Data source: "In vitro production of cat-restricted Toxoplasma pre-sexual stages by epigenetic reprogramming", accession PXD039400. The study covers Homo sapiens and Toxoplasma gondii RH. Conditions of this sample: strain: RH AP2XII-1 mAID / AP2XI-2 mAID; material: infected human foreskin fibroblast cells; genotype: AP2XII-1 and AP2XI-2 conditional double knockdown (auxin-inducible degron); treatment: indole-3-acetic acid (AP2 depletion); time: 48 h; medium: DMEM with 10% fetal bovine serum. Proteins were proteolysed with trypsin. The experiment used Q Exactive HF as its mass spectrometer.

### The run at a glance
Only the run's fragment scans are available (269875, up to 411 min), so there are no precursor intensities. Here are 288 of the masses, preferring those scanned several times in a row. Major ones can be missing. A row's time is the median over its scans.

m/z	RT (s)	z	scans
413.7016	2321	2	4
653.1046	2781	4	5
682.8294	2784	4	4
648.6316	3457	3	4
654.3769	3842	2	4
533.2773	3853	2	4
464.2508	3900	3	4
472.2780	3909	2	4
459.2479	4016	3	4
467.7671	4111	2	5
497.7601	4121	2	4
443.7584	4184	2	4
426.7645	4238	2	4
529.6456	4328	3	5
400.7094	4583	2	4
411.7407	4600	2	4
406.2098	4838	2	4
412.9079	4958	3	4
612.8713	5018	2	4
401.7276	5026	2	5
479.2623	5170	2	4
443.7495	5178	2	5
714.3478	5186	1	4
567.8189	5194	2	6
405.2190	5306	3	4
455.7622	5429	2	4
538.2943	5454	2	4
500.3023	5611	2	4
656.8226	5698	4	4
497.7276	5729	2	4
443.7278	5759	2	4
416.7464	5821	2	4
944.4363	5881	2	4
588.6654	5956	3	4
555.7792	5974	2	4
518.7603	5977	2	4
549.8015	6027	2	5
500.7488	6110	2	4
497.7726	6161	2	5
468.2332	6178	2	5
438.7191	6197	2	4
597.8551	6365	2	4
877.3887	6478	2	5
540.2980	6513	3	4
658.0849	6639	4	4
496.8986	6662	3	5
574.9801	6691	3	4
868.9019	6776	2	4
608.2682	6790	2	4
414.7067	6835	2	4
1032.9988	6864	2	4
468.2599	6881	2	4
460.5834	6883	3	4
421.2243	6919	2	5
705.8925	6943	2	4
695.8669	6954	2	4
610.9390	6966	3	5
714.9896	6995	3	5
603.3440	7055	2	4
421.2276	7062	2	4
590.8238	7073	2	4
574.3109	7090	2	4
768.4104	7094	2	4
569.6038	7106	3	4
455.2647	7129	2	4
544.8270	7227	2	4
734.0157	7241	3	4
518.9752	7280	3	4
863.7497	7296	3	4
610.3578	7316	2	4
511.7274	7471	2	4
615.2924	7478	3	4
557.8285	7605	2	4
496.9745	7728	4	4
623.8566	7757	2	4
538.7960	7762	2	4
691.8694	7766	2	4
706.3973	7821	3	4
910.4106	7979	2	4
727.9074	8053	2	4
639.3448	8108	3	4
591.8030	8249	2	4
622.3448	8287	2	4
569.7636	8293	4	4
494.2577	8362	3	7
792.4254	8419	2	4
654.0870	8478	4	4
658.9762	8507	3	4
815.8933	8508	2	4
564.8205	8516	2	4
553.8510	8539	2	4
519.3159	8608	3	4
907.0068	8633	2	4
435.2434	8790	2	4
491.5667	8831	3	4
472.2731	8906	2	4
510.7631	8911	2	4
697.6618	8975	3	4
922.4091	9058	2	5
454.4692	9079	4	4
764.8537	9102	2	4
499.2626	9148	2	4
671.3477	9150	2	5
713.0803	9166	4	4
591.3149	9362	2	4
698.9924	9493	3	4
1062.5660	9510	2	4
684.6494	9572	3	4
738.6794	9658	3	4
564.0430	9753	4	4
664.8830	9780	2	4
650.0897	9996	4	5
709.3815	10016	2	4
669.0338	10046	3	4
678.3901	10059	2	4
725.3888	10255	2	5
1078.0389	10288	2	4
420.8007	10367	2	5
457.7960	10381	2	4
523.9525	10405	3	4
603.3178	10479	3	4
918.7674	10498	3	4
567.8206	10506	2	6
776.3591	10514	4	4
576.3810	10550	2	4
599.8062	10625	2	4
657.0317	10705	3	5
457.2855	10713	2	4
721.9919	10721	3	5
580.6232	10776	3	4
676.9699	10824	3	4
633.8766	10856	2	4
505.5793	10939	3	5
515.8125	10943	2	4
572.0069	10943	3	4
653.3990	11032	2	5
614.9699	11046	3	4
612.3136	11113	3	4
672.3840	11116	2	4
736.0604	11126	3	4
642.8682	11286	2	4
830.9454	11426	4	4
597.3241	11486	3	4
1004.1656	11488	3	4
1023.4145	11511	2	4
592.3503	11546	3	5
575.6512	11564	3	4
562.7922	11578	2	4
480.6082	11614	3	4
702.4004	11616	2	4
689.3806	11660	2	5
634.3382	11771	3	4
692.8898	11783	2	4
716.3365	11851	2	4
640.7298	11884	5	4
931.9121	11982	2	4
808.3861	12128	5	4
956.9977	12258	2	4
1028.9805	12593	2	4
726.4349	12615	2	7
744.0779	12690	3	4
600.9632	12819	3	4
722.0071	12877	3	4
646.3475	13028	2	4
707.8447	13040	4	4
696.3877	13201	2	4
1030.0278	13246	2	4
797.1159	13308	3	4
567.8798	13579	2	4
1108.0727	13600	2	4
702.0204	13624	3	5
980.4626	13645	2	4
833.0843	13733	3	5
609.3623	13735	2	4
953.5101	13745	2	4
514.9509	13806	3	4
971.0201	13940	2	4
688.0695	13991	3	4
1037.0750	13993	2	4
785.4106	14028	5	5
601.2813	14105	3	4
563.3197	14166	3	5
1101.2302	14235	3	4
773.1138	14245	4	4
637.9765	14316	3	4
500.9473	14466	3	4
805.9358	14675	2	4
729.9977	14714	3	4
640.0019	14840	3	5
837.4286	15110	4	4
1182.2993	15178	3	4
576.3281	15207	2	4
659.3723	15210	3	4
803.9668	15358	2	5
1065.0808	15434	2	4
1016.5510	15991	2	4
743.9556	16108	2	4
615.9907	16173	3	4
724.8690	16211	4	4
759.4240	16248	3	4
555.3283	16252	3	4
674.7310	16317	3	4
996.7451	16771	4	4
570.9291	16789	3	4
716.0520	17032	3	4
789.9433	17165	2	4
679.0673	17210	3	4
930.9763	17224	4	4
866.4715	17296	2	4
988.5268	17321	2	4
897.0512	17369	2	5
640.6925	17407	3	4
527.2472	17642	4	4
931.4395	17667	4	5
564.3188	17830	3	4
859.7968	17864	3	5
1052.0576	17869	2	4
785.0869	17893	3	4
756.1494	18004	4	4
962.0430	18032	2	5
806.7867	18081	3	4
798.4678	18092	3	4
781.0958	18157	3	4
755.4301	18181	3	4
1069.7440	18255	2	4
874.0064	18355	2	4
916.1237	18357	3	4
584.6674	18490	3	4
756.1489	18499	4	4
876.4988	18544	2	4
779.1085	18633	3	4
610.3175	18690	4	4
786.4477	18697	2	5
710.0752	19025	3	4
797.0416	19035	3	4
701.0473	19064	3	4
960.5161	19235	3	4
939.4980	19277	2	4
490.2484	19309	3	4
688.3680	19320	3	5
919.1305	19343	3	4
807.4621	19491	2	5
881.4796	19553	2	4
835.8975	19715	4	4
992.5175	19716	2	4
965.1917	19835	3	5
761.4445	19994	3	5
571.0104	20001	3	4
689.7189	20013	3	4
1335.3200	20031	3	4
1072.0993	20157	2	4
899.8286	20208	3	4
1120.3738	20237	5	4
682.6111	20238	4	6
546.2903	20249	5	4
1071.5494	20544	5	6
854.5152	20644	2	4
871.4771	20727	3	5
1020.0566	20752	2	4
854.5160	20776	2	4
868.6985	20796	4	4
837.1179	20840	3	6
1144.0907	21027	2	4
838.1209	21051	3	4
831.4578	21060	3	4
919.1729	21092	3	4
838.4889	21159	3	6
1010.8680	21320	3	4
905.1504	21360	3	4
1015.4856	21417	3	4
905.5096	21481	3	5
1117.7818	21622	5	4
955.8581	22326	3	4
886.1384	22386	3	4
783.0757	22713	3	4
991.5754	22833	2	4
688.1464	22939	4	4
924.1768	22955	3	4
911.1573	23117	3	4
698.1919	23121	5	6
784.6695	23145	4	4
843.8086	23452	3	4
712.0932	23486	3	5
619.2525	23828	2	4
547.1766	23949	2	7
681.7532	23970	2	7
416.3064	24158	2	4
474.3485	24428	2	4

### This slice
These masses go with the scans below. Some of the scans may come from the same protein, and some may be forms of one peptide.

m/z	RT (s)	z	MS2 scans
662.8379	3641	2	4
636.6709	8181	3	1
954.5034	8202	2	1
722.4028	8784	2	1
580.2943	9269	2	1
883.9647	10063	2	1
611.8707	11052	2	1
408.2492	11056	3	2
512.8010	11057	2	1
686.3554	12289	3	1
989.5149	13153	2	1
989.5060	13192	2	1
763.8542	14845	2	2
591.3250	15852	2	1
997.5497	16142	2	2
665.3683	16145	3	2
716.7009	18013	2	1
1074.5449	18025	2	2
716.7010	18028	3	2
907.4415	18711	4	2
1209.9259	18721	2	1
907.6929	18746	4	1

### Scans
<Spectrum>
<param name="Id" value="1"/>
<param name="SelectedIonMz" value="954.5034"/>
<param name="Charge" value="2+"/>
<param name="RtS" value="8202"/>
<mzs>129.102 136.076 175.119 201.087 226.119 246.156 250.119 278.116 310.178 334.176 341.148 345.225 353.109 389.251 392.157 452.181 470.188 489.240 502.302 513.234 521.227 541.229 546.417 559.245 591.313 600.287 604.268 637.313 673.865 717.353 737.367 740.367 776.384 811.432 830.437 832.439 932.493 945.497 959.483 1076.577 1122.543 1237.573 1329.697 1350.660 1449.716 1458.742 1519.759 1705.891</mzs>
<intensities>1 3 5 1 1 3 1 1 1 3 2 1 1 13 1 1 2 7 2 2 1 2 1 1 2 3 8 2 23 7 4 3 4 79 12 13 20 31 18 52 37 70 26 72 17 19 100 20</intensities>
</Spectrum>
Proposed sequence: GLYVEGGRPQLFSDTIR - 90%
From: Glycerol-3-phosphate dehydrogenase [NAD(+)] (BN1205_029810, A0A0F7V7S2, Toxoplasma gondii)
Matched peaks: Imm-Y = 136.076, y1 = 175.119, internal PQ = 226.119, b3 = 334.176, y3 = 389.251, y5 = 591.313, y12^2 = 673.865, b8 = 832.439, prec-H2O^2 = 945.497, y9 = 1076.577, y12-NH3 = 1329.697, y13-NH3 = 1458.742, b14 = 1519.759

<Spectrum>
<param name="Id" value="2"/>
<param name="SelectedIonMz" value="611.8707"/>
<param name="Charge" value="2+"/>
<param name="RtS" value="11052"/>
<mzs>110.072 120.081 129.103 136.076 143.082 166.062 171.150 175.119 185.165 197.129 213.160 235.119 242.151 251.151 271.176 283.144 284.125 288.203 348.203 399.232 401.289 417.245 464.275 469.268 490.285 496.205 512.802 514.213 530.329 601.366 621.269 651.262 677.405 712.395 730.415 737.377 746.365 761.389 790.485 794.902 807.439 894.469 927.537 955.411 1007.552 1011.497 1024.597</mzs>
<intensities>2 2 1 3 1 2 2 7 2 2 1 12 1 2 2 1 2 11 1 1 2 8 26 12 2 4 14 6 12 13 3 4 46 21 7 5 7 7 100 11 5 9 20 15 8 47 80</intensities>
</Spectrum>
Proposed sequence: VVPHLFEILR - 99%
From: Elongation of fatty acids protein (BN1205_044040, B9Q055, Toxoplasma gondii)
Matched peaks: Imm-H = 110.072, Imm-F = 120.081, a2 = 171.150, y1 = 175.119, internal VP = 197.129, internal PH = 235.119, internal HL = 251.151, y2-NH3 = 271.176, y2 = 288.203, internal PHL = 348.203, y3 = 401.289, y7^2 = 464.275, y8^2 = 512.802, y4 = 530.329, y5 = 677.405, y6 = 790.485, y7 = 927.537, y8 = 1024.597

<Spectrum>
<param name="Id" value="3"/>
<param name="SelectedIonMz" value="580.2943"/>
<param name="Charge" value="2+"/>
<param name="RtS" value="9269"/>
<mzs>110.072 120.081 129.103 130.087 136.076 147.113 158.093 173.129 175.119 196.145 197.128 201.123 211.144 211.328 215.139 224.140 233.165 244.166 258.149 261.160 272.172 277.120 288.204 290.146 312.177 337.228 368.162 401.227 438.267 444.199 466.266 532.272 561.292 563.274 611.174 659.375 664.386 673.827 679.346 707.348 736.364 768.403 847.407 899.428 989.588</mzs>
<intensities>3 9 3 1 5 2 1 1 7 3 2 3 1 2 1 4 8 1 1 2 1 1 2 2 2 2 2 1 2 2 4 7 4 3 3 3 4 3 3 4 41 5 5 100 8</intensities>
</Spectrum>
Proposed sequence: FLYGFIEDR - 99%
From: START-2 domain protein (TGVEG_278470, V4ZR93, Toxoplasma gondii)
Matched peaks: Imm-F = 120.081, Imm-Y = 136.076, y1-NH3 = 158.093, y1 = 175.119, a2 = 233.165, b2 = 261.160, y2 = 290.146, internal YGF = 368.162, y4 = 532.272, y5 = 679.346, y6 = 736.364, y7 = 899.428

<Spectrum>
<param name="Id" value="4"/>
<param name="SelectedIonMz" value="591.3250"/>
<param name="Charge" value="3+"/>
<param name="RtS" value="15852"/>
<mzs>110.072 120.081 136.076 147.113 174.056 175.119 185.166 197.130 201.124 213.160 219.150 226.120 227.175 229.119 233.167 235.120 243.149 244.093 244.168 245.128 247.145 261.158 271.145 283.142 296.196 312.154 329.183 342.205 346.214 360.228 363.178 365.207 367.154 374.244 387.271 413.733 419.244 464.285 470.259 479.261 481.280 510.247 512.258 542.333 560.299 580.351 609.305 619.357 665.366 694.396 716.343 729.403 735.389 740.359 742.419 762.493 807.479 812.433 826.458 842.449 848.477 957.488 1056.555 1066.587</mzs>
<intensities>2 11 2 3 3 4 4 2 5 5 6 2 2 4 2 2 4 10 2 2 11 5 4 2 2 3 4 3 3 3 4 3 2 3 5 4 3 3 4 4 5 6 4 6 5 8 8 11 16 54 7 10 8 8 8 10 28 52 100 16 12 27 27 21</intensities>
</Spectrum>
Proposed sequence: GADLLVFVMPHQFVAK - 99%
From: Glycerol-3-phosphate dehydrogenase [NAD(+)] (BN1205_029810, A0A0F7V7S2, Toxoplasma gondii)
Matched peaks: Imm-H = 110.072, Imm-F = 120.081, y1 = 147.113, y2-NH3 = 201.124, b3 = 244.093, internal DLL = 342.205, internal VFV = 346.214, internal LVF = 360.228, internal PHQ = 363.178, y6^2 = 365.207, y7^2 = 413.733, y4 = 464.285, b5 = 470.259, y8^2 = 479.261, internal PHQF = 510.247, internal HQFV = 512.258, y6 = 729.403, y7 = 826.458, y8 = 957.488, y9 = 1056.555

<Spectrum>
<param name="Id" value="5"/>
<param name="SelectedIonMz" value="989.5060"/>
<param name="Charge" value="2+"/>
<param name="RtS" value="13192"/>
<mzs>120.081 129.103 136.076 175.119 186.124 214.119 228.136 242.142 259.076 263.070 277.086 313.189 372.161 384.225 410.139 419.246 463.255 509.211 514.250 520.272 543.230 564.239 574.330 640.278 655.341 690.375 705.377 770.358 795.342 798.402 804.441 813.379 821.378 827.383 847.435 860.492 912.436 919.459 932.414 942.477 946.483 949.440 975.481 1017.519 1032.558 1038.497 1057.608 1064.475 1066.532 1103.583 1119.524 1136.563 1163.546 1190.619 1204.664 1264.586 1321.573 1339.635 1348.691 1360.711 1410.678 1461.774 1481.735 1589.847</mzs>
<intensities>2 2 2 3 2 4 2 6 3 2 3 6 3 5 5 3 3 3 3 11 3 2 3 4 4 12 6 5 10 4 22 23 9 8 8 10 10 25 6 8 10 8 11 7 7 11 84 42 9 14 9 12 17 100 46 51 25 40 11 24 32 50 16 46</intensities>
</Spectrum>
Proposed sequence: NVVALAAGFC[Carbamidomethyl]DGLGLGTNTK - 90%
From: Glycerol-3-phosphate dehydrogenase [NAD(+)] (BN1205_029810, A0A0F7V7S2, Toxoplasma gondii)
Matched peaks: Imm-F = 120.081, y1-H2O = 129.103, a2 = 186.124, b2 = 214.119, b3 = 313.189, b4 = 384.225, y4 = 463.255, y5 = 520.272, y7 = 690.375, y9 = 860.492, y12-H2O = 1264.586, y13 = 1339.635, y14 = 1410.678
Probable second peptide in the scan: EM[Oxidation]IQTGISAIDVMNSVVR, charge 2, m/z 990.00; its peaks: y1 = 175.119, b2 = 277.086, y5 = 574.330, y6 = 705.377, y7 = 804.441, y9 = 1032.558, y11 = 1190.619, y14 = 1461.774, y15 = 1589.847

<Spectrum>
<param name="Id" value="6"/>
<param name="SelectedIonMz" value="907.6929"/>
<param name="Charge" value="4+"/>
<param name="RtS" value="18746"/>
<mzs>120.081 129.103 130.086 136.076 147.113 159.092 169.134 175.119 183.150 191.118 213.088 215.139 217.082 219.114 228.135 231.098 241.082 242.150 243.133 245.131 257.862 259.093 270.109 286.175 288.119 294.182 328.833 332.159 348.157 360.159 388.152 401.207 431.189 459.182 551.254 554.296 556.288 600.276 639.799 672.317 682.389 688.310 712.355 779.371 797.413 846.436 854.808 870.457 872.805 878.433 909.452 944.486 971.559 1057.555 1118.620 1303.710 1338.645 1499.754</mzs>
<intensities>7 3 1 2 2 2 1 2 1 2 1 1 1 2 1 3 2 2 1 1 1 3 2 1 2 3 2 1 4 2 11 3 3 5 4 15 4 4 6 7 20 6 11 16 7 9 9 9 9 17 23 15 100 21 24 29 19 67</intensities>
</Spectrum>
Proposed sequence: EEFAEATIGHSPDETDTALIWQQLFDKPYFK with an M+1 precursor - 90%
From: Glycerol-3-phosphate dehydrogenase [NAD(+)] (BN1205_029810, A0A0F7V7S2, Toxoplasma gondii)
Matched peaks: Imm-F = 120.081, y1-H2O = 129.103, y1-NH3 = 130.086, Imm-Y = 136.076, y1 = 147.113, Imm-W = 159.092, y5^3 = 228.135, a2 = 231.098, b2-H2O = 241.082, b2 = 259.093, internal DTA-H2O = 270.109, internal ATI = 286.175, internal DTA = 288.119, y2 = 294.182, internal EFA = 348.157, b3-H2O = 388.152, b4-H2O = 459.182, y4 = 554.296, internal IWQQ = 556.288, y5 = 682.389, y6 = 797.413, y7 = 944.486, y8 = 1057.555, y11 = 1499.754

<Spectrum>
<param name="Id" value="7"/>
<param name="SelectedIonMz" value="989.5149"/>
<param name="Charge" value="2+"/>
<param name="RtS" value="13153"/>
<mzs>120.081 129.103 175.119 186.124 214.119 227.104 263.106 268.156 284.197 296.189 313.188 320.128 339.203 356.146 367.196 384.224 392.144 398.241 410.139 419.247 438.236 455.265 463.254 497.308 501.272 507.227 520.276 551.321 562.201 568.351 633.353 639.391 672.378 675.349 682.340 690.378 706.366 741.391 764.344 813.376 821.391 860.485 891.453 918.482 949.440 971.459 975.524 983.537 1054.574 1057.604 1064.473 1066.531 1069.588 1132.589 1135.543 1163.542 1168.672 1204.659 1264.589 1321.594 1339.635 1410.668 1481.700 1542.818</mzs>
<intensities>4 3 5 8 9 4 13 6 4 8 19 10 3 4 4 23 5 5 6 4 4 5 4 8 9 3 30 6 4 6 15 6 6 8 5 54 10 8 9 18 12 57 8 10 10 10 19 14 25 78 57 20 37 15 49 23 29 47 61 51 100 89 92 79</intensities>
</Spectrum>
The same precursor as scan 5. Shared peaks include that scan's b3, b4, y4, y5, y7, y9, y13 and y14.
Proposed sequence: NVVALAAGFC[Carbamidomethyl]DGLGLGTNTK - 90%
From: Glycerol-3-phosphate dehydrogenase [NAD(+)] (BN1205_029810, A0A0F7V7S2, Toxoplasma gondii)
Matched peaks: Imm-F = 120.081, y1-H2O = 129.103, a2 = 186.124, b2 = 214.119, internal VAL = 284.197, b3 = 313.188, b4-NH3 = 367.196, b4 = 384.224, y4 = 463.254, b5 = 497.308, y5 = 520.276, b6-NH3 = 551.321, b6 = 568.351, y6 = 633.353, b7 = 639.391, y7-H2O = 672.378, y7 = 690.378, y9 = 860.485, y10 = 975.524, y11 = 1135.543, y12-H2O = 1264.589, y13 = 1339.635, y14 = 1410.668, y15 = 1481.700

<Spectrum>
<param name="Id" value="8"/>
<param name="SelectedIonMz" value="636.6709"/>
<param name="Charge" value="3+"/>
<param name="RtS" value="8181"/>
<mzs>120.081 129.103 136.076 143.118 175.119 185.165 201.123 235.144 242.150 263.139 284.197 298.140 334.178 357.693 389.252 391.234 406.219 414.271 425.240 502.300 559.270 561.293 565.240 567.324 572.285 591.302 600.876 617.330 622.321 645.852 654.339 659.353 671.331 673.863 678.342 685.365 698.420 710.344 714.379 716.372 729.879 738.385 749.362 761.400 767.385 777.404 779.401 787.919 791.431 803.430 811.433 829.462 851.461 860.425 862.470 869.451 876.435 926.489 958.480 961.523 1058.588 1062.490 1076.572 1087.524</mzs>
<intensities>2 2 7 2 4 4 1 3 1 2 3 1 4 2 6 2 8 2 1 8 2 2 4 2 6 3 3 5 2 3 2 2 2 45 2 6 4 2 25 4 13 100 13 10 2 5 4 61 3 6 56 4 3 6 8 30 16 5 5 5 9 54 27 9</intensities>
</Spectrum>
Same neutral mass as scan 1, at another charge and at about the same time. The peaks in common include that scan's b3, y1, y3, y9 and y12^2.
Proposed sequence: GLYVEGGRPQLFSDTIR - 99%
From: Glycerol-3-phosphate dehydrogenase [NAD(+)] (BN1205_029810, A0A0F7V7S2, Toxoplasma gondii)
Matched peaks: Imm-F = 120.081, Imm-Y = 136.076, a2 = 143.118, y1 = 175.119, internal YV-CO = 235.144, internal QL = 242.150, internal YV = 263.139, b3 = 334.178, y3 = 389.252, b12^2 = 659.353, y12^2 = 673.863, y13-NH3^2 = 729.879, y6 = 738.385, y14-NH3^2 = 779.401, y14^2 = 787.919, y7 = 851.461, y15^2 = 869.451, y9 = 1076.572
Probable second peptide in the scan: VLAGETLSVNDPPDVLDR, charge 3, m/z 637.34; its peaks: b3 = 284.197, y4 = 502.300, y5 = 617.330, y6 = 714.379, y7 = 811.433

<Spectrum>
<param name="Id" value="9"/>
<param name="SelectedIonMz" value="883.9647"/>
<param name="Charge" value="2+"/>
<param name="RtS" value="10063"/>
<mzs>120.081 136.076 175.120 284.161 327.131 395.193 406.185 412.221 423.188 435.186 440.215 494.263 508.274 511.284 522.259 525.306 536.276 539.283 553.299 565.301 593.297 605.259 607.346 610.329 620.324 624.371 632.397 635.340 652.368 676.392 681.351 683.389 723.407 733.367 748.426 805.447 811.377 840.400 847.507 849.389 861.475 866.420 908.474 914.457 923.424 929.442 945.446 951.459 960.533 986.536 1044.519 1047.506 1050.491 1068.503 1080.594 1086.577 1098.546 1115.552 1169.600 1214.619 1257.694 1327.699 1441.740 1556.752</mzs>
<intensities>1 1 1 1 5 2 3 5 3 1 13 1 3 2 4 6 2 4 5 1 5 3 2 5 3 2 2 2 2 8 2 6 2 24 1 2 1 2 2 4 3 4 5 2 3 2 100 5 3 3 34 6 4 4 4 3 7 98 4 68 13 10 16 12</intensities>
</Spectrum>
Proposed sequence: LPDNLVAVPDVVEAC[Carbamidomethyl]R - 99%
From: Glycerol-3-phosphate dehydrogenase [NAD(+)] (BN1205_029810, A0A0F7V7S2, Toxoplasma gondii)
Matched peaks: y1 = 175.120, internal PDN = 327.131, y3 = 406.185, a4 = 412.221, b4-NH3 = 423.188, b4 = 440.215, a5 = 525.306, b5-NH3 = 536.276, internal PDNLV = 539.283, b5 = 553.299, a6 = 624.371, b6-NH3 = 635.340, b6 = 652.368, b7 = 723.407, y6 = 733.367, b8-NH3 = 805.447, y8 = 945.446, y9 = 1044.519, y10 = 1115.552, y11 = 1214.619, y12 = 1327.699, y13 = 1441.740, y14 = 1556.752

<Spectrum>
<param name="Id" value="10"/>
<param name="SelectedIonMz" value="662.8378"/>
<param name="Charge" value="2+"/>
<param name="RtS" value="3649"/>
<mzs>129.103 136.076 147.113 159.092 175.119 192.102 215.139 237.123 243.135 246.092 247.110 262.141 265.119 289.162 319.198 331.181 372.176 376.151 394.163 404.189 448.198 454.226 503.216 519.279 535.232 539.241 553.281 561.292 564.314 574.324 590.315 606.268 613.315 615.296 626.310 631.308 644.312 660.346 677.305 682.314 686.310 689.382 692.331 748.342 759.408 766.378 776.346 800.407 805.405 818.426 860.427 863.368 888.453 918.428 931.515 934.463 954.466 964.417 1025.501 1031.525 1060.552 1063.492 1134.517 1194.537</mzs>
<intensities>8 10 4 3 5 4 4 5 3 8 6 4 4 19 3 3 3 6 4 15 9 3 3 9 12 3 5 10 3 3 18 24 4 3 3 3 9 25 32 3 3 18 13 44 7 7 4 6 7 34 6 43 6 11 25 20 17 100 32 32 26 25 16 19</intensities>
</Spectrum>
Proposed sequence: YTEIEVAAETAK - 99%
From: Glycerol-3-phosphate dehydrogenase [NAD(+)] (BN1205_029810, A0A0F7V7S2, Toxoplasma gondii)
Matched peaks: y1-H2O = 129.103, Imm-Y = 136.076, y1 = 147.113, a2 = 237.123, b2-H2O = 247.110, b2 = 265.119, y3 = 319.198, internal EIE = 372.176, b3-H2O = 376.151, b3 = 394.163, y5 = 519.279, y6 = 590.315, y7 = 689.382, y8 = 818.426, y9 = 931.515, y10 = 1060.552
Probable second peptide in the scan: KMEEIMIGEDK, charge 2, m/z 661.82; its peaks: y2 = 262.141, y5 = 561.292, y6 = 692.331, y8 = 934.463, y10 = 1194.537

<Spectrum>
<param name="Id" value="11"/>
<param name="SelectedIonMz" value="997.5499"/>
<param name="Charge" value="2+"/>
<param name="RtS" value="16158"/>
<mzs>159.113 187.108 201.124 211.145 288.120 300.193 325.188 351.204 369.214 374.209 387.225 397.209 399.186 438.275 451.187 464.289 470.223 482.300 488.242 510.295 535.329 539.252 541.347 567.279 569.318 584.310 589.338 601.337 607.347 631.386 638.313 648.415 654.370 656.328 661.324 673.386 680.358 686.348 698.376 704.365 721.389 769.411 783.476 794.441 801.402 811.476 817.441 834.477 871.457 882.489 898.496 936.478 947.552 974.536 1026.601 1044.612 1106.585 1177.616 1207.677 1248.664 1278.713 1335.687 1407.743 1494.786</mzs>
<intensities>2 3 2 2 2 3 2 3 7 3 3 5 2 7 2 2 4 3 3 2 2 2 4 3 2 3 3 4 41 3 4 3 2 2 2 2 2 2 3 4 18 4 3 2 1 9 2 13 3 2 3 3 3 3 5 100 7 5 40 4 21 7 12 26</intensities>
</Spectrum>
Proposed sequence: SVLSLSEAYPILNPLYSK - 99%
From: Elongation of fatty acids protein (BN1205_044040, B9Q055, Toxoplasma gondii)
Matched peaks: a2 = 159.113, b2 = 187.108, internal LS = 201.124, internal PI = 211.145, internal SEA = 288.120, b3 = 300.193, internal LNP = 325.188, b4-H2O = 369.214, internal YPI = 374.209, b4 = 387.225, y3 = 397.209, internal PILN = 438.275, internal SEAY = 451.187, b5-H2O = 482.300, y4 = 510.295, internal PILNP = 535.329, y5-H2O = 589.338, y5 = 607.347, b7-H2O = 698.376, y6 = 721.389, b8-H2O = 769.411, y7-NH3 = 817.441, y7 = 834.477, y8 = 947.552, y9-H2O = 1026.601, y9 = 1044.612, y10 = 1207.677, y11 = 1278.713, y13 = 1494.786

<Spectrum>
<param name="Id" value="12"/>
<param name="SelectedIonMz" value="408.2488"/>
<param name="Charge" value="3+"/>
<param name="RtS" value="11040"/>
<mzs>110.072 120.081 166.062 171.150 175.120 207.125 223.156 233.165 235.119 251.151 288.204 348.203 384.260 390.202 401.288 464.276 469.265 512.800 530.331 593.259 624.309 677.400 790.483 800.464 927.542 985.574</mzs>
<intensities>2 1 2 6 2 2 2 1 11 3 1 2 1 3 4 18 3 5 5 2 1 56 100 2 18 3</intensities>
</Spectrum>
Same neutral mass as scan 2, in a different charge state and at about the same time. Recurring here: that scan's y2, y3, y4, y5, y6, y7, y7^2 and y8^2.
Proposed sequence: VVPHLFEILR - 99%
From: Elongation of fatty acids protein (BN1205_044040, B9Q055, Toxoplasma gondii)
Matched peaks: Imm-H = 110.072, Imm-F = 120.081, a2 = 171.150, y1 = 175.120, internal PH-CO = 207.125, internal HL-CO = 223.156, internal PH = 235.119, internal HL = 251.151, y2 = 288.204, internal PHL = 348.203, y3-NH3 = 384.260, internal LFE = 390.202, y3 = 401.288, y7^2 = 464.276, y8^2 = 512.800, y4 = 530.331, y5 = 677.400, y6 = 790.483, y7 = 927.542

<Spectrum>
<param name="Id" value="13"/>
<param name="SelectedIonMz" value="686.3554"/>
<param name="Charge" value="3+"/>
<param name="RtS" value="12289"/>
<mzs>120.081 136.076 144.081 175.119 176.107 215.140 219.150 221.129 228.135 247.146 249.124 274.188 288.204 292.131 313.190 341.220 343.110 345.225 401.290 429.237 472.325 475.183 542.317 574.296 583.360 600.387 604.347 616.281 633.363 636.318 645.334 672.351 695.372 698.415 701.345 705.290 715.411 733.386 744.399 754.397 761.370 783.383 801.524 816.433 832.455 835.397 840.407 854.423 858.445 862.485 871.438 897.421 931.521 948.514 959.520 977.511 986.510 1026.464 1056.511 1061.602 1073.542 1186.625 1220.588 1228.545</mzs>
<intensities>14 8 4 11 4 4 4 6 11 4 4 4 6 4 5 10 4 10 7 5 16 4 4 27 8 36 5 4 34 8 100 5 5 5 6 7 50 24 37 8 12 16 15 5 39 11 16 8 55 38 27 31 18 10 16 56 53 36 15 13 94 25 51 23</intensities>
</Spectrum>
Proposed sequence: LNIVEC[Carbamidomethyl]AALSGANVANDVAR - 99%
From: Glycerol-3-phosphate dehydrogenase [NAD(+)] (BN1205_029810, A0A0F7V7S2, Toxoplasma gondii)
Matched peaks: y1 = 175.119, b2 = 228.135, b3 = 341.220, y3 = 345.225, y5 = 574.296, y6 = 645.334, y7 = 744.399, y8 = 858.445, b8 = 871.438, y10 = 986.510, y11-NH3 = 1056.511, y11 = 1073.542, y12 = 1186.625

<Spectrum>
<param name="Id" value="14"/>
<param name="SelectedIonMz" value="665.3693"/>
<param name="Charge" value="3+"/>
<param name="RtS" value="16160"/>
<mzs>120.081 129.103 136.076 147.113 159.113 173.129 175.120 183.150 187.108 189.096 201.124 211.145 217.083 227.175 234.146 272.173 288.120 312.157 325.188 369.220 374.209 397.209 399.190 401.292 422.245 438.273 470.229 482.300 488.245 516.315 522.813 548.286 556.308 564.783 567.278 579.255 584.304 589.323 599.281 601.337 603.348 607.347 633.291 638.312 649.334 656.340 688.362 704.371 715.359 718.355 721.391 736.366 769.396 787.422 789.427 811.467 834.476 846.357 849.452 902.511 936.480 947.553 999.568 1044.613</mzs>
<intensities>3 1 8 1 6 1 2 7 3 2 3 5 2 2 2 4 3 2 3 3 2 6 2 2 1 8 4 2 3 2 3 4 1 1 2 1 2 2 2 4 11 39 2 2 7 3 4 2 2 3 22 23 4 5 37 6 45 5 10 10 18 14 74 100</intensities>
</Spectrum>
Same neutral mass as scan 11, in a different charge state and at about the same time. Shared peaks include that scan's b2, y3, y5, y6, y7, y8 and y9.
Proposed sequence: SVLSLSEAYPILNPLYSK - 99%
From: Elongation of fatty acids protein (BN1205_044040, B9Q055, Toxoplasma gondii)
Matched peaks: y1-H2O = 129.103, Imm-Y = 136.076, y1 = 147.113, a2 = 159.113, internal LS-CO = 173.129, internal PI-CO = 183.150, b2 = 187.108, internal LS = 201.124, internal PI = 211.145, internal IL = 227.175, y2 = 234.146, internal SEA = 288.120, internal LNP = 325.188, internal YPI = 374.209, y3 = 397.209, internal PILN = 438.273, b5-H2O = 482.300, y9^2 = 522.813, y5 = 607.347, y6 = 721.391, b8 = 787.422, y7 = 834.476, y8 = 947.553, y9 = 1044.613
Probable second peptide in the scan: ESLPLWSDLLR, charge 2, m/z 664.87; its peaks: y1 = 175.120, b2 = 217.083, y4 = 516.315, y5 = 603.348, y6 = 789.427, y7 = 902.511, y8 = 999.568

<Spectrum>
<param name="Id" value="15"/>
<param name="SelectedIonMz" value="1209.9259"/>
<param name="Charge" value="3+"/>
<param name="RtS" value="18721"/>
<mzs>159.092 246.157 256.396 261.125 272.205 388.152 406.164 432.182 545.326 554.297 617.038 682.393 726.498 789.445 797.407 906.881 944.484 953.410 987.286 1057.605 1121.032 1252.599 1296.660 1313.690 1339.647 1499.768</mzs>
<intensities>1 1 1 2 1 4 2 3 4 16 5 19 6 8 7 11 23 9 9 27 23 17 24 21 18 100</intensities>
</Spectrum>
Proposed sequence: EEFAEATIGHSPDETDTALIWQQLFDKPYFK with an M+1 precursor - 60% or another sequence or form - 40%
From: Glycerol-3-phosphate dehydrogenase [NAD(+)] (BN1205_029810, A0A0F7V7S2, Toxoplasma gondii), if the peptide is right
Matched peaks: Imm-W = 159.092, internal PY = 261.125, b3-H2O = 388.152, b3 = 406.164, y4 = 554.297, y5 = 682.393, b17-H2O^2 = 906.881, y7 = 944.484, y10-NH3 = 1296.660, y10 = 1313.690, y11 = 1499.768

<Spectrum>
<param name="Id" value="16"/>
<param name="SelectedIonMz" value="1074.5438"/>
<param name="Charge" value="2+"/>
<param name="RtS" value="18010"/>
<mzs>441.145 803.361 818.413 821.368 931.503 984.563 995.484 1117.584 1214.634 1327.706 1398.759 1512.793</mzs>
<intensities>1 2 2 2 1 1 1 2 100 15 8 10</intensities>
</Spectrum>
Proposed sequence: IETEYNALPWLQWTVER - 90%
From: Elongation of fatty acids protein (BN1205_044040, B9Q055, Toxoplasma gondii)
Matched peaks: b7-H2O = 803.361, y6 = 818.413, b7 = 821.368, y7 = 931.503, y8 = 1117.584, y9 = 1214.634, y10 = 1327.706, y11 = 1398.759, y12 = 1512.793

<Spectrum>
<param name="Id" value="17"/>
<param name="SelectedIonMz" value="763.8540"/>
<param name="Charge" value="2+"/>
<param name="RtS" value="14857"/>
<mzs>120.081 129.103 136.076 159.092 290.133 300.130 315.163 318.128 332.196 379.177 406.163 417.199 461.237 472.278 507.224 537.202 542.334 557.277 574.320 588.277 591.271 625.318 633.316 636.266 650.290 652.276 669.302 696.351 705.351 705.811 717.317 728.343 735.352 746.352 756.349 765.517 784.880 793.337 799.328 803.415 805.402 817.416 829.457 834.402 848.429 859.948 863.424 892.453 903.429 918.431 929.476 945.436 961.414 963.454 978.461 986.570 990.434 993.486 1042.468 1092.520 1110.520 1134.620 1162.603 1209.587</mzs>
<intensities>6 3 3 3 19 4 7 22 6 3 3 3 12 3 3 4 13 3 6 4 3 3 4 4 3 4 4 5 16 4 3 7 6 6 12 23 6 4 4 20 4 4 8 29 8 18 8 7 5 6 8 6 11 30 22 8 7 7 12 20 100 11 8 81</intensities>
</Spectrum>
Proposed sequence: MWVFEEMIEGQK - 99%
From: Glycerol-3-phosphate dehydrogenase [NAD(+)] (BN1205_029810, A0A0F7V7S2, Toxoplasma gondii)
Matched peaks: Imm-F = 120.081, y1-H2O = 129.103, Imm-W = 159.092, a2 = 290.133, y3-NH3 = 315.163, b2 = 318.128, y3 = 332.196, internal FEE = 406.163, b3 = 417.199, y4 = 461.237, internal FEEM = 537.202, y5 = 574.320, y6 = 705.351, y7 = 834.402, y8-H2O = 945.436, y8 = 963.454, y9-H2O = 1092.520, y9 = 1110.520, y10 = 1209.587
Probable second peptide in the scan: STGNFLTLTQAIDKFSADGM[Oxidation]R, charge 3, m/z 763.71; its peaks: y3 = 379.177, b5 = 507.224, y6 = 652.276, y9 = 1042.468

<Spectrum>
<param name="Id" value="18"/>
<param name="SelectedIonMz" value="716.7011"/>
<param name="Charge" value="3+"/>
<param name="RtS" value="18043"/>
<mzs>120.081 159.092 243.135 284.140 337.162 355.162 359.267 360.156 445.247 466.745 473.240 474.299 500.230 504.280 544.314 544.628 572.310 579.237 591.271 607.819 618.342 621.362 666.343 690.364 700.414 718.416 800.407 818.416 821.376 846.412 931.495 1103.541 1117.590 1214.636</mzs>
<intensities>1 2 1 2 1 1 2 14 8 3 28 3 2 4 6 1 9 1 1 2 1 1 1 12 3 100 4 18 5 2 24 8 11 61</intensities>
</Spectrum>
The same neutral mass as scan 16, at another charge. Shared peaks include that scan's b7, y6, y7, y8 and y9.
Proposed sequence: IETEYNALPWLQWTVER - 99%
From: Elongation of fatty acids protein (BN1205_044040, B9Q055, Toxoplasma gondii)
Matched peaks: Imm-W = 159.092, b2 = 243.135, internal PW = 284.140, y4 = 504.280, y9^2 = 607.819, y5 = 690.364, y6-H2O = 800.407, y6 = 818.416, b7 = 821.376, y7 = 931.495, y8 = 1117.590, y9 = 1214.636

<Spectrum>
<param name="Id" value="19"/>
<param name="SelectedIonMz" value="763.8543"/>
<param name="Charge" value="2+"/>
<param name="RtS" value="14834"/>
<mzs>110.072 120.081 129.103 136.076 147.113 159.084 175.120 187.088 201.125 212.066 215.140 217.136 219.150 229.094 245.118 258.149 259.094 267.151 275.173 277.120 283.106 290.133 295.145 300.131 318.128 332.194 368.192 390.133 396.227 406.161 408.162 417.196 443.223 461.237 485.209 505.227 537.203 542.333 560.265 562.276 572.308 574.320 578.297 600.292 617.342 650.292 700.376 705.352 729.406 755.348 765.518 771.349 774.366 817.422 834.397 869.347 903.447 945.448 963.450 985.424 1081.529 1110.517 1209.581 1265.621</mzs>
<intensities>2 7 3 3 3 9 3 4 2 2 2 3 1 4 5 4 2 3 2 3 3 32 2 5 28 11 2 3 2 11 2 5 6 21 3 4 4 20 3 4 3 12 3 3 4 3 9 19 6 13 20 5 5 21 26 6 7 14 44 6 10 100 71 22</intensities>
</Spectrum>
The same precursor as scan 17 and at about the same time. The peaks in common include scan 17's y3, y4, y5, y6, y7, y8, y9 and y10.
Proposed sequence: MWVFEEMIEGQK - 99%
From: Glycerol-3-phosphate dehydrogenase [NAD(+)] (BN1205_029810, A0A0F7V7S2, Toxoplasma gondii)
Matched peaks: Imm-F = 120.081, y1-H2O = 129.103, y1 = 147.113, y2-NH3 = 258.149, internal EE = 259.094, y2 = 275.173, internal FE = 277.120, a2 = 290.133, b2 = 318.128, y3 = 332.194, internal EEM = 390.133, internal FEE = 406.161, b3 = 417.196, y4-H2O = 443.223, y4 = 461.237, internal VFEE = 505.227, internal FEEM = 537.203, y5 = 574.320, y6 = 705.352, prec-NH3^2 = 755.348, y7 = 834.397, y8-H2O = 945.448, y8 = 963.450, y9 = 1110.517, y10 = 1209.581

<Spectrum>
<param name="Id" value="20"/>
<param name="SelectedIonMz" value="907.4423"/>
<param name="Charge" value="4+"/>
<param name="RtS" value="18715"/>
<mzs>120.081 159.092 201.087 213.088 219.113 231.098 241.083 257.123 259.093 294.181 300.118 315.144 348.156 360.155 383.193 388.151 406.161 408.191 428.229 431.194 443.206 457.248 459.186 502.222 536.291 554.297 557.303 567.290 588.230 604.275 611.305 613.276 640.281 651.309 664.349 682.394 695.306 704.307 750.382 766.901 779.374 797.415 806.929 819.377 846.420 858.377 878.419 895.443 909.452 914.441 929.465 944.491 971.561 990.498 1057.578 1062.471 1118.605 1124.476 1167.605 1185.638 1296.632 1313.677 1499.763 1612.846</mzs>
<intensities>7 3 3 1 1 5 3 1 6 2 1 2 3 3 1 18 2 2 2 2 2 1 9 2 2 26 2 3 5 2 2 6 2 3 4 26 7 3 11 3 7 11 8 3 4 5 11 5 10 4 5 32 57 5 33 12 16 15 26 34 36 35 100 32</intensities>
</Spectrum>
Proposed sequence: EEFAEATIGHSPDETDTALIWQQLFDKPYFK - 90%
From: Glycerol-3-phosphate dehydrogenase [NAD(+)] (BN1205_029810, A0A0F7V7S2, Toxoplasma gondii)
Matched peaks: Imm-F = 120.081, Imm-W = 159.092, internal AE = 201.087, internal PD = 213.088, internal FA = 219.113, a2 = 231.098, b2-H2O = 241.083, internal QQ = 257.123, b2 = 259.093, y2 = 294.181, internal SPD = 300.118, internal WQ = 315.144, internal EFA = 348.156, b3-H2O = 388.151, b3 = 406.161, internal PYF = 408.191, internal IWQ = 428.229, internal WQQ = 443.206, y3 = 457.248, b4-H2O = 459.186, y4-H2O = 536.291, y4 = 554.297, b5-H2O = 588.230, y5 = 682.394, y11^2 = 750.382, y6 = 797.415, y12^2 = 806.929, y7 = 944.491, y8 = 1057.578, y9-H2O = 1167.605, y9 = 1185.638, y10 = 1313.677, y11 = 1499.763, y12 = 1612.846

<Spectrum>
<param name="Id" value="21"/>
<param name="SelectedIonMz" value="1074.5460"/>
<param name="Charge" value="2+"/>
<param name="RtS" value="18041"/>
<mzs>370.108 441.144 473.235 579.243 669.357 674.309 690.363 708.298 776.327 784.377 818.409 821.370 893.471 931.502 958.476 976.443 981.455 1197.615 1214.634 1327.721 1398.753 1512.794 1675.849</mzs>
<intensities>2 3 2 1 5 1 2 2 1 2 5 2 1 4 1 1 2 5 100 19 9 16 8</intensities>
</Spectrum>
The same neutral mass as scan 18, in a different charge state and at about the same time. Recurring here: scan 18's b7, y5, y6, y7 and y9.
Proposed sequence: IETEYNALPWLQWTVER - 99%
From: Elongation of fatty acids protein (BN1205_044040, B9Q055, Toxoplasma gondii)
Matched peaks: y5 = 690.363, y6 = 818.409, b7 = 821.370, y7 = 931.502, y9-NH3 = 1197.615, y9 = 1214.634, y10 = 1327.721, y11 = 1398.753, y12 = 1512.794, y13 = 1675.849

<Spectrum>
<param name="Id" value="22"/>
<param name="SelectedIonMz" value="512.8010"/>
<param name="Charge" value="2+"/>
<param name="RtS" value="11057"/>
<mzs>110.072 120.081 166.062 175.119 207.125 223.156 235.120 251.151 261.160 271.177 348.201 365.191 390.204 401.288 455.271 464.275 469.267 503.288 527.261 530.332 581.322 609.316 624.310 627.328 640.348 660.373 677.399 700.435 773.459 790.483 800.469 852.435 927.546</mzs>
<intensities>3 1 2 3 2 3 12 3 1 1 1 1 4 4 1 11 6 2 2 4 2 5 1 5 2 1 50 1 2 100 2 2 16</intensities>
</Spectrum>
Compared with scan 12, the neutral mass is about 198.14 Da lighter. Shared peaks include scan 12's y1, y3, y4, y5, y6, y7 and y7^2.
Proposed sequence: PHLFEILR - 99%
From: Elongation of fatty acids protein (BN1205_044040, B9Q055, Toxoplasma gondii)
Matched peaks: Imm-H = 110.072, Imm-F = 120.081, y1 = 175.119, a2 = 207.125, internal HL-CO = 223.156, b2 = 235.120, internal HL = 251.151, internal LF = 261.160, y2-NH3 = 271.177, b3 = 348.201, internal LFE = 390.204, y3 = 401.288, y7-H2O^2 = 455.271, y7^2 = 464.275, internal LFEI = 503.288, internal HLFE = 527.261, y4 = 530.332, b5 = 624.310, y5-NH3 = 660.373, y5 = 677.399, y6-NH3 = 773.459, y6 = 790.483, y7 = 927.546

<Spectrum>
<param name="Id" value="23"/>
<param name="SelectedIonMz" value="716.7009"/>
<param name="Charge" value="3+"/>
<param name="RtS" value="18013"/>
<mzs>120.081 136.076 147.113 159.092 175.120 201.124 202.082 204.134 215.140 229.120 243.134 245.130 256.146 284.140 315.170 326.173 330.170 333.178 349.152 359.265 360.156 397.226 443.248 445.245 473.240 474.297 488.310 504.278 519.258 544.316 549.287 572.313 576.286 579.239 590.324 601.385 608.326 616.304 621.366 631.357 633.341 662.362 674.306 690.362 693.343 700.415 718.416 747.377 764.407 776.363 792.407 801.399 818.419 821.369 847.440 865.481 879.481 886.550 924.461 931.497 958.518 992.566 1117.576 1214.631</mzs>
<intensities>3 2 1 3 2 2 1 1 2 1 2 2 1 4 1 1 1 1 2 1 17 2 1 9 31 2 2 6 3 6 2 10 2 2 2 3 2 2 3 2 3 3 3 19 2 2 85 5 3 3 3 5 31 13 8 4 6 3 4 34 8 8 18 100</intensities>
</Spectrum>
The same precursor as scan 18 and at about the same time. Shared peaks include scan 18's b2, b7, y4, y5, y6, y7, y8 and y9.
Proposed sequence: IETEYNALPWLQWTVER - 99%
From: Elongation of fatty acids protein (BN1205_044040, B9Q055, Toxoplasma gondii)
Matched peaks: Imm-Y = 136.076, Imm-W = 159.092, y1 = 175.120, internal TV = 201.124, a2 = 215.140, internal VE = 229.120, b2 = 243.134, internal PW-CO = 256.146, internal PW = 284.140, b3-H2O = 326.173, internal YNA = 349.152, internal LPW = 397.226, y4 = 504.278, y5 = 690.362, y6-NH3 = 801.399, y6 = 818.419, b7 = 821.369, y7 = 931.497, y8 = 1117.576, y9 = 1214.631

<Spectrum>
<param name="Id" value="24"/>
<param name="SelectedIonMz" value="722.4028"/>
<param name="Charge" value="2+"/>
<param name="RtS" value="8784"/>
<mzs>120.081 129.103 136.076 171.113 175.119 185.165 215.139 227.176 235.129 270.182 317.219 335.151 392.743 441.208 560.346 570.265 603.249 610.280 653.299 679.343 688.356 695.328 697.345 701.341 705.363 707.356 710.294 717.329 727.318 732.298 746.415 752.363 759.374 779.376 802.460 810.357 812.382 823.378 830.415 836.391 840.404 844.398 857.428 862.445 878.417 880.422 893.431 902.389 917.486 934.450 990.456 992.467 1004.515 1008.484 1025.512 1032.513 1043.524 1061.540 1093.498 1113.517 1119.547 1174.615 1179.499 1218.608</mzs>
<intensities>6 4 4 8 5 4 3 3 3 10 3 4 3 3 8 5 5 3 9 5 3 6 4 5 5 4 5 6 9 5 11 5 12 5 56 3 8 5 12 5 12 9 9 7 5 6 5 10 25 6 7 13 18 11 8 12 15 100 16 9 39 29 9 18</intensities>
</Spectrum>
Proposed sequence: VAVIGSGNWGSVIGK - 99%
From: Glycerol-3-phosphate dehydrogenase [NAD(+)] (BN1205_029810, A0A0F7V7S2, Toxoplasma gondii)
Matched peaks: y1-H2O = 129.103, b2 = 171.113, b3 = 270.182, y3 = 317.219, y6 = 560.346, y7 = 746.415, y9 = 917.486, y10 = 1004.515, y11-H2O = 1043.524, y11 = 1061.540, y12 = 1174.615

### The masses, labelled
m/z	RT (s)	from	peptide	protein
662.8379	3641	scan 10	YTEIEVAAETAK	Glycerol-3-phosphate dehydrogenase [NAD(+)] (A0A0F7V7S2)
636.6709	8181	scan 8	GLYVEGGRPQLFSDTIR	Glycerol-3-phosphate dehydrogenase [NAD(+)] (A0A0F7V7S2)
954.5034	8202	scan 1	GLYVEGGRPQLFSDTIR	Glycerol-3-phosphate dehydrogenase [NAD(+)] (A0A0F7V7S2)
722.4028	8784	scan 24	VAVIGSGNWGSVIGK	Glycerol-3-phosphate dehydrogenase [NAD(+)] (A0A0F7V7S2)
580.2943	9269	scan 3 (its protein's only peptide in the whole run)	FLYGFIEDR	START-2 domain protein (V4ZR93) (rests on one peptide)
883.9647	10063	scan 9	LPDNLVAVPDVVEAC[Carbamidomethyl]R	Glycerol-3-phosphate dehydrogenase [NAD(+)] (A0A0F7V7S2)
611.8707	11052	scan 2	VVPHLFEILR	Elongation of fatty acids protein (B9Q055)
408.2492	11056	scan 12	VVPHLFEILR	Elongation of fatty acids protein (B9Q055)
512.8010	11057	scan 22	PHLFEILR	Elongation of fatty acids protein (B9Q055)
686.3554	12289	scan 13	LNIVEC[Carbamidomethyl]AALSGANVANDVAR	Glycerol-3-phosphate dehydrogenase [NAD(+)] (A0A0F7V7S2)
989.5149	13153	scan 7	NVVALAAGFC[Carbamidomethyl]DGLGLGTNTK	Glycerol-3-phosphate dehydrogenase [NAD(+)] (A0A0F7V7S2)
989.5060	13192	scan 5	NVVALAAGFC[Carbamidomethyl]DGLGLGTNTK	Glycerol-3-phosphate dehydrogenase [NAD(+)] (A0A0F7V7S2)
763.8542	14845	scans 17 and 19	MWVFEEMIEGQK	Glycerol-3-phosphate dehydrogenase [NAD(+)] (A0A0F7V7S2)
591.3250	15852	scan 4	GADLLVFVMPHQFVAK	Glycerol-3-phosphate dehydrogenase [NAD(+)] (A0A0F7V7S2)
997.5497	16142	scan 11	SVLSLSEAYPILNPLYSK	Elongation of fatty acids protein (B9Q055)
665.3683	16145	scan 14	SVLSLSEAYPILNPLYSK	Elongation of fatty acids protein (B9Q055)
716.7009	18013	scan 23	IETEYNALPWLQWTVER	Elongation of fatty acids protein (B9Q055)
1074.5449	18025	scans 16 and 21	IETEYNALPWLQWTVER	Elongation of fatty acids protein (B9Q055)
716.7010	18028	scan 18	IETEYNALPWLQWTVER	Elongation of fatty acids protein (B9Q055)
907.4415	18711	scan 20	EEFAEATIGHSPDETDTALIWQQLFDKPYFK	Glycerol-3-phosphate dehydrogenase [NAD(+)] (A0A0F7V7S2)
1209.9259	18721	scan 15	EEFAEATIGHSPDETDTALIWQQLFDKPYFK with an M+1 precursor (uncertain)	Glycerol-3-phosphate dehydrogenase [NAD(+)] (A0A0F7V7S2), if the peptide is right
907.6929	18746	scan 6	EEFAEATIGHSPDETDTALIWQQLFDKPYFK with an M+1 precursor	Glycerol-3-phosphate dehydrogenase [NAD(+)] (A0A0F7V7S2)

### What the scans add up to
- Scans 1, 4, 5, 6, 7, 8, 9, 10, 13, 17, 19, 20 and 24: 9 peptides of Glycerol-3-phosphate dehydrogenase [NAD(+)] (BN1205_029810, A0A0F7V7S2, Toxoplasma gondii). These scans cover residues 473-487, 505-516, 536-567, 590-606, 609-659, 677-696 and 872-883 of its 902 residues. Scan 15 may belong here too.
- Scans 2, 11, 12, 14, 16, 18, 21, 22 and 23: 4 peptides of Elongation of fatty acids protein (BN1205_044040, B9Q055, Toxoplasma gondii). These scans cover residues 26-60 and 112-121 of its 318 residues.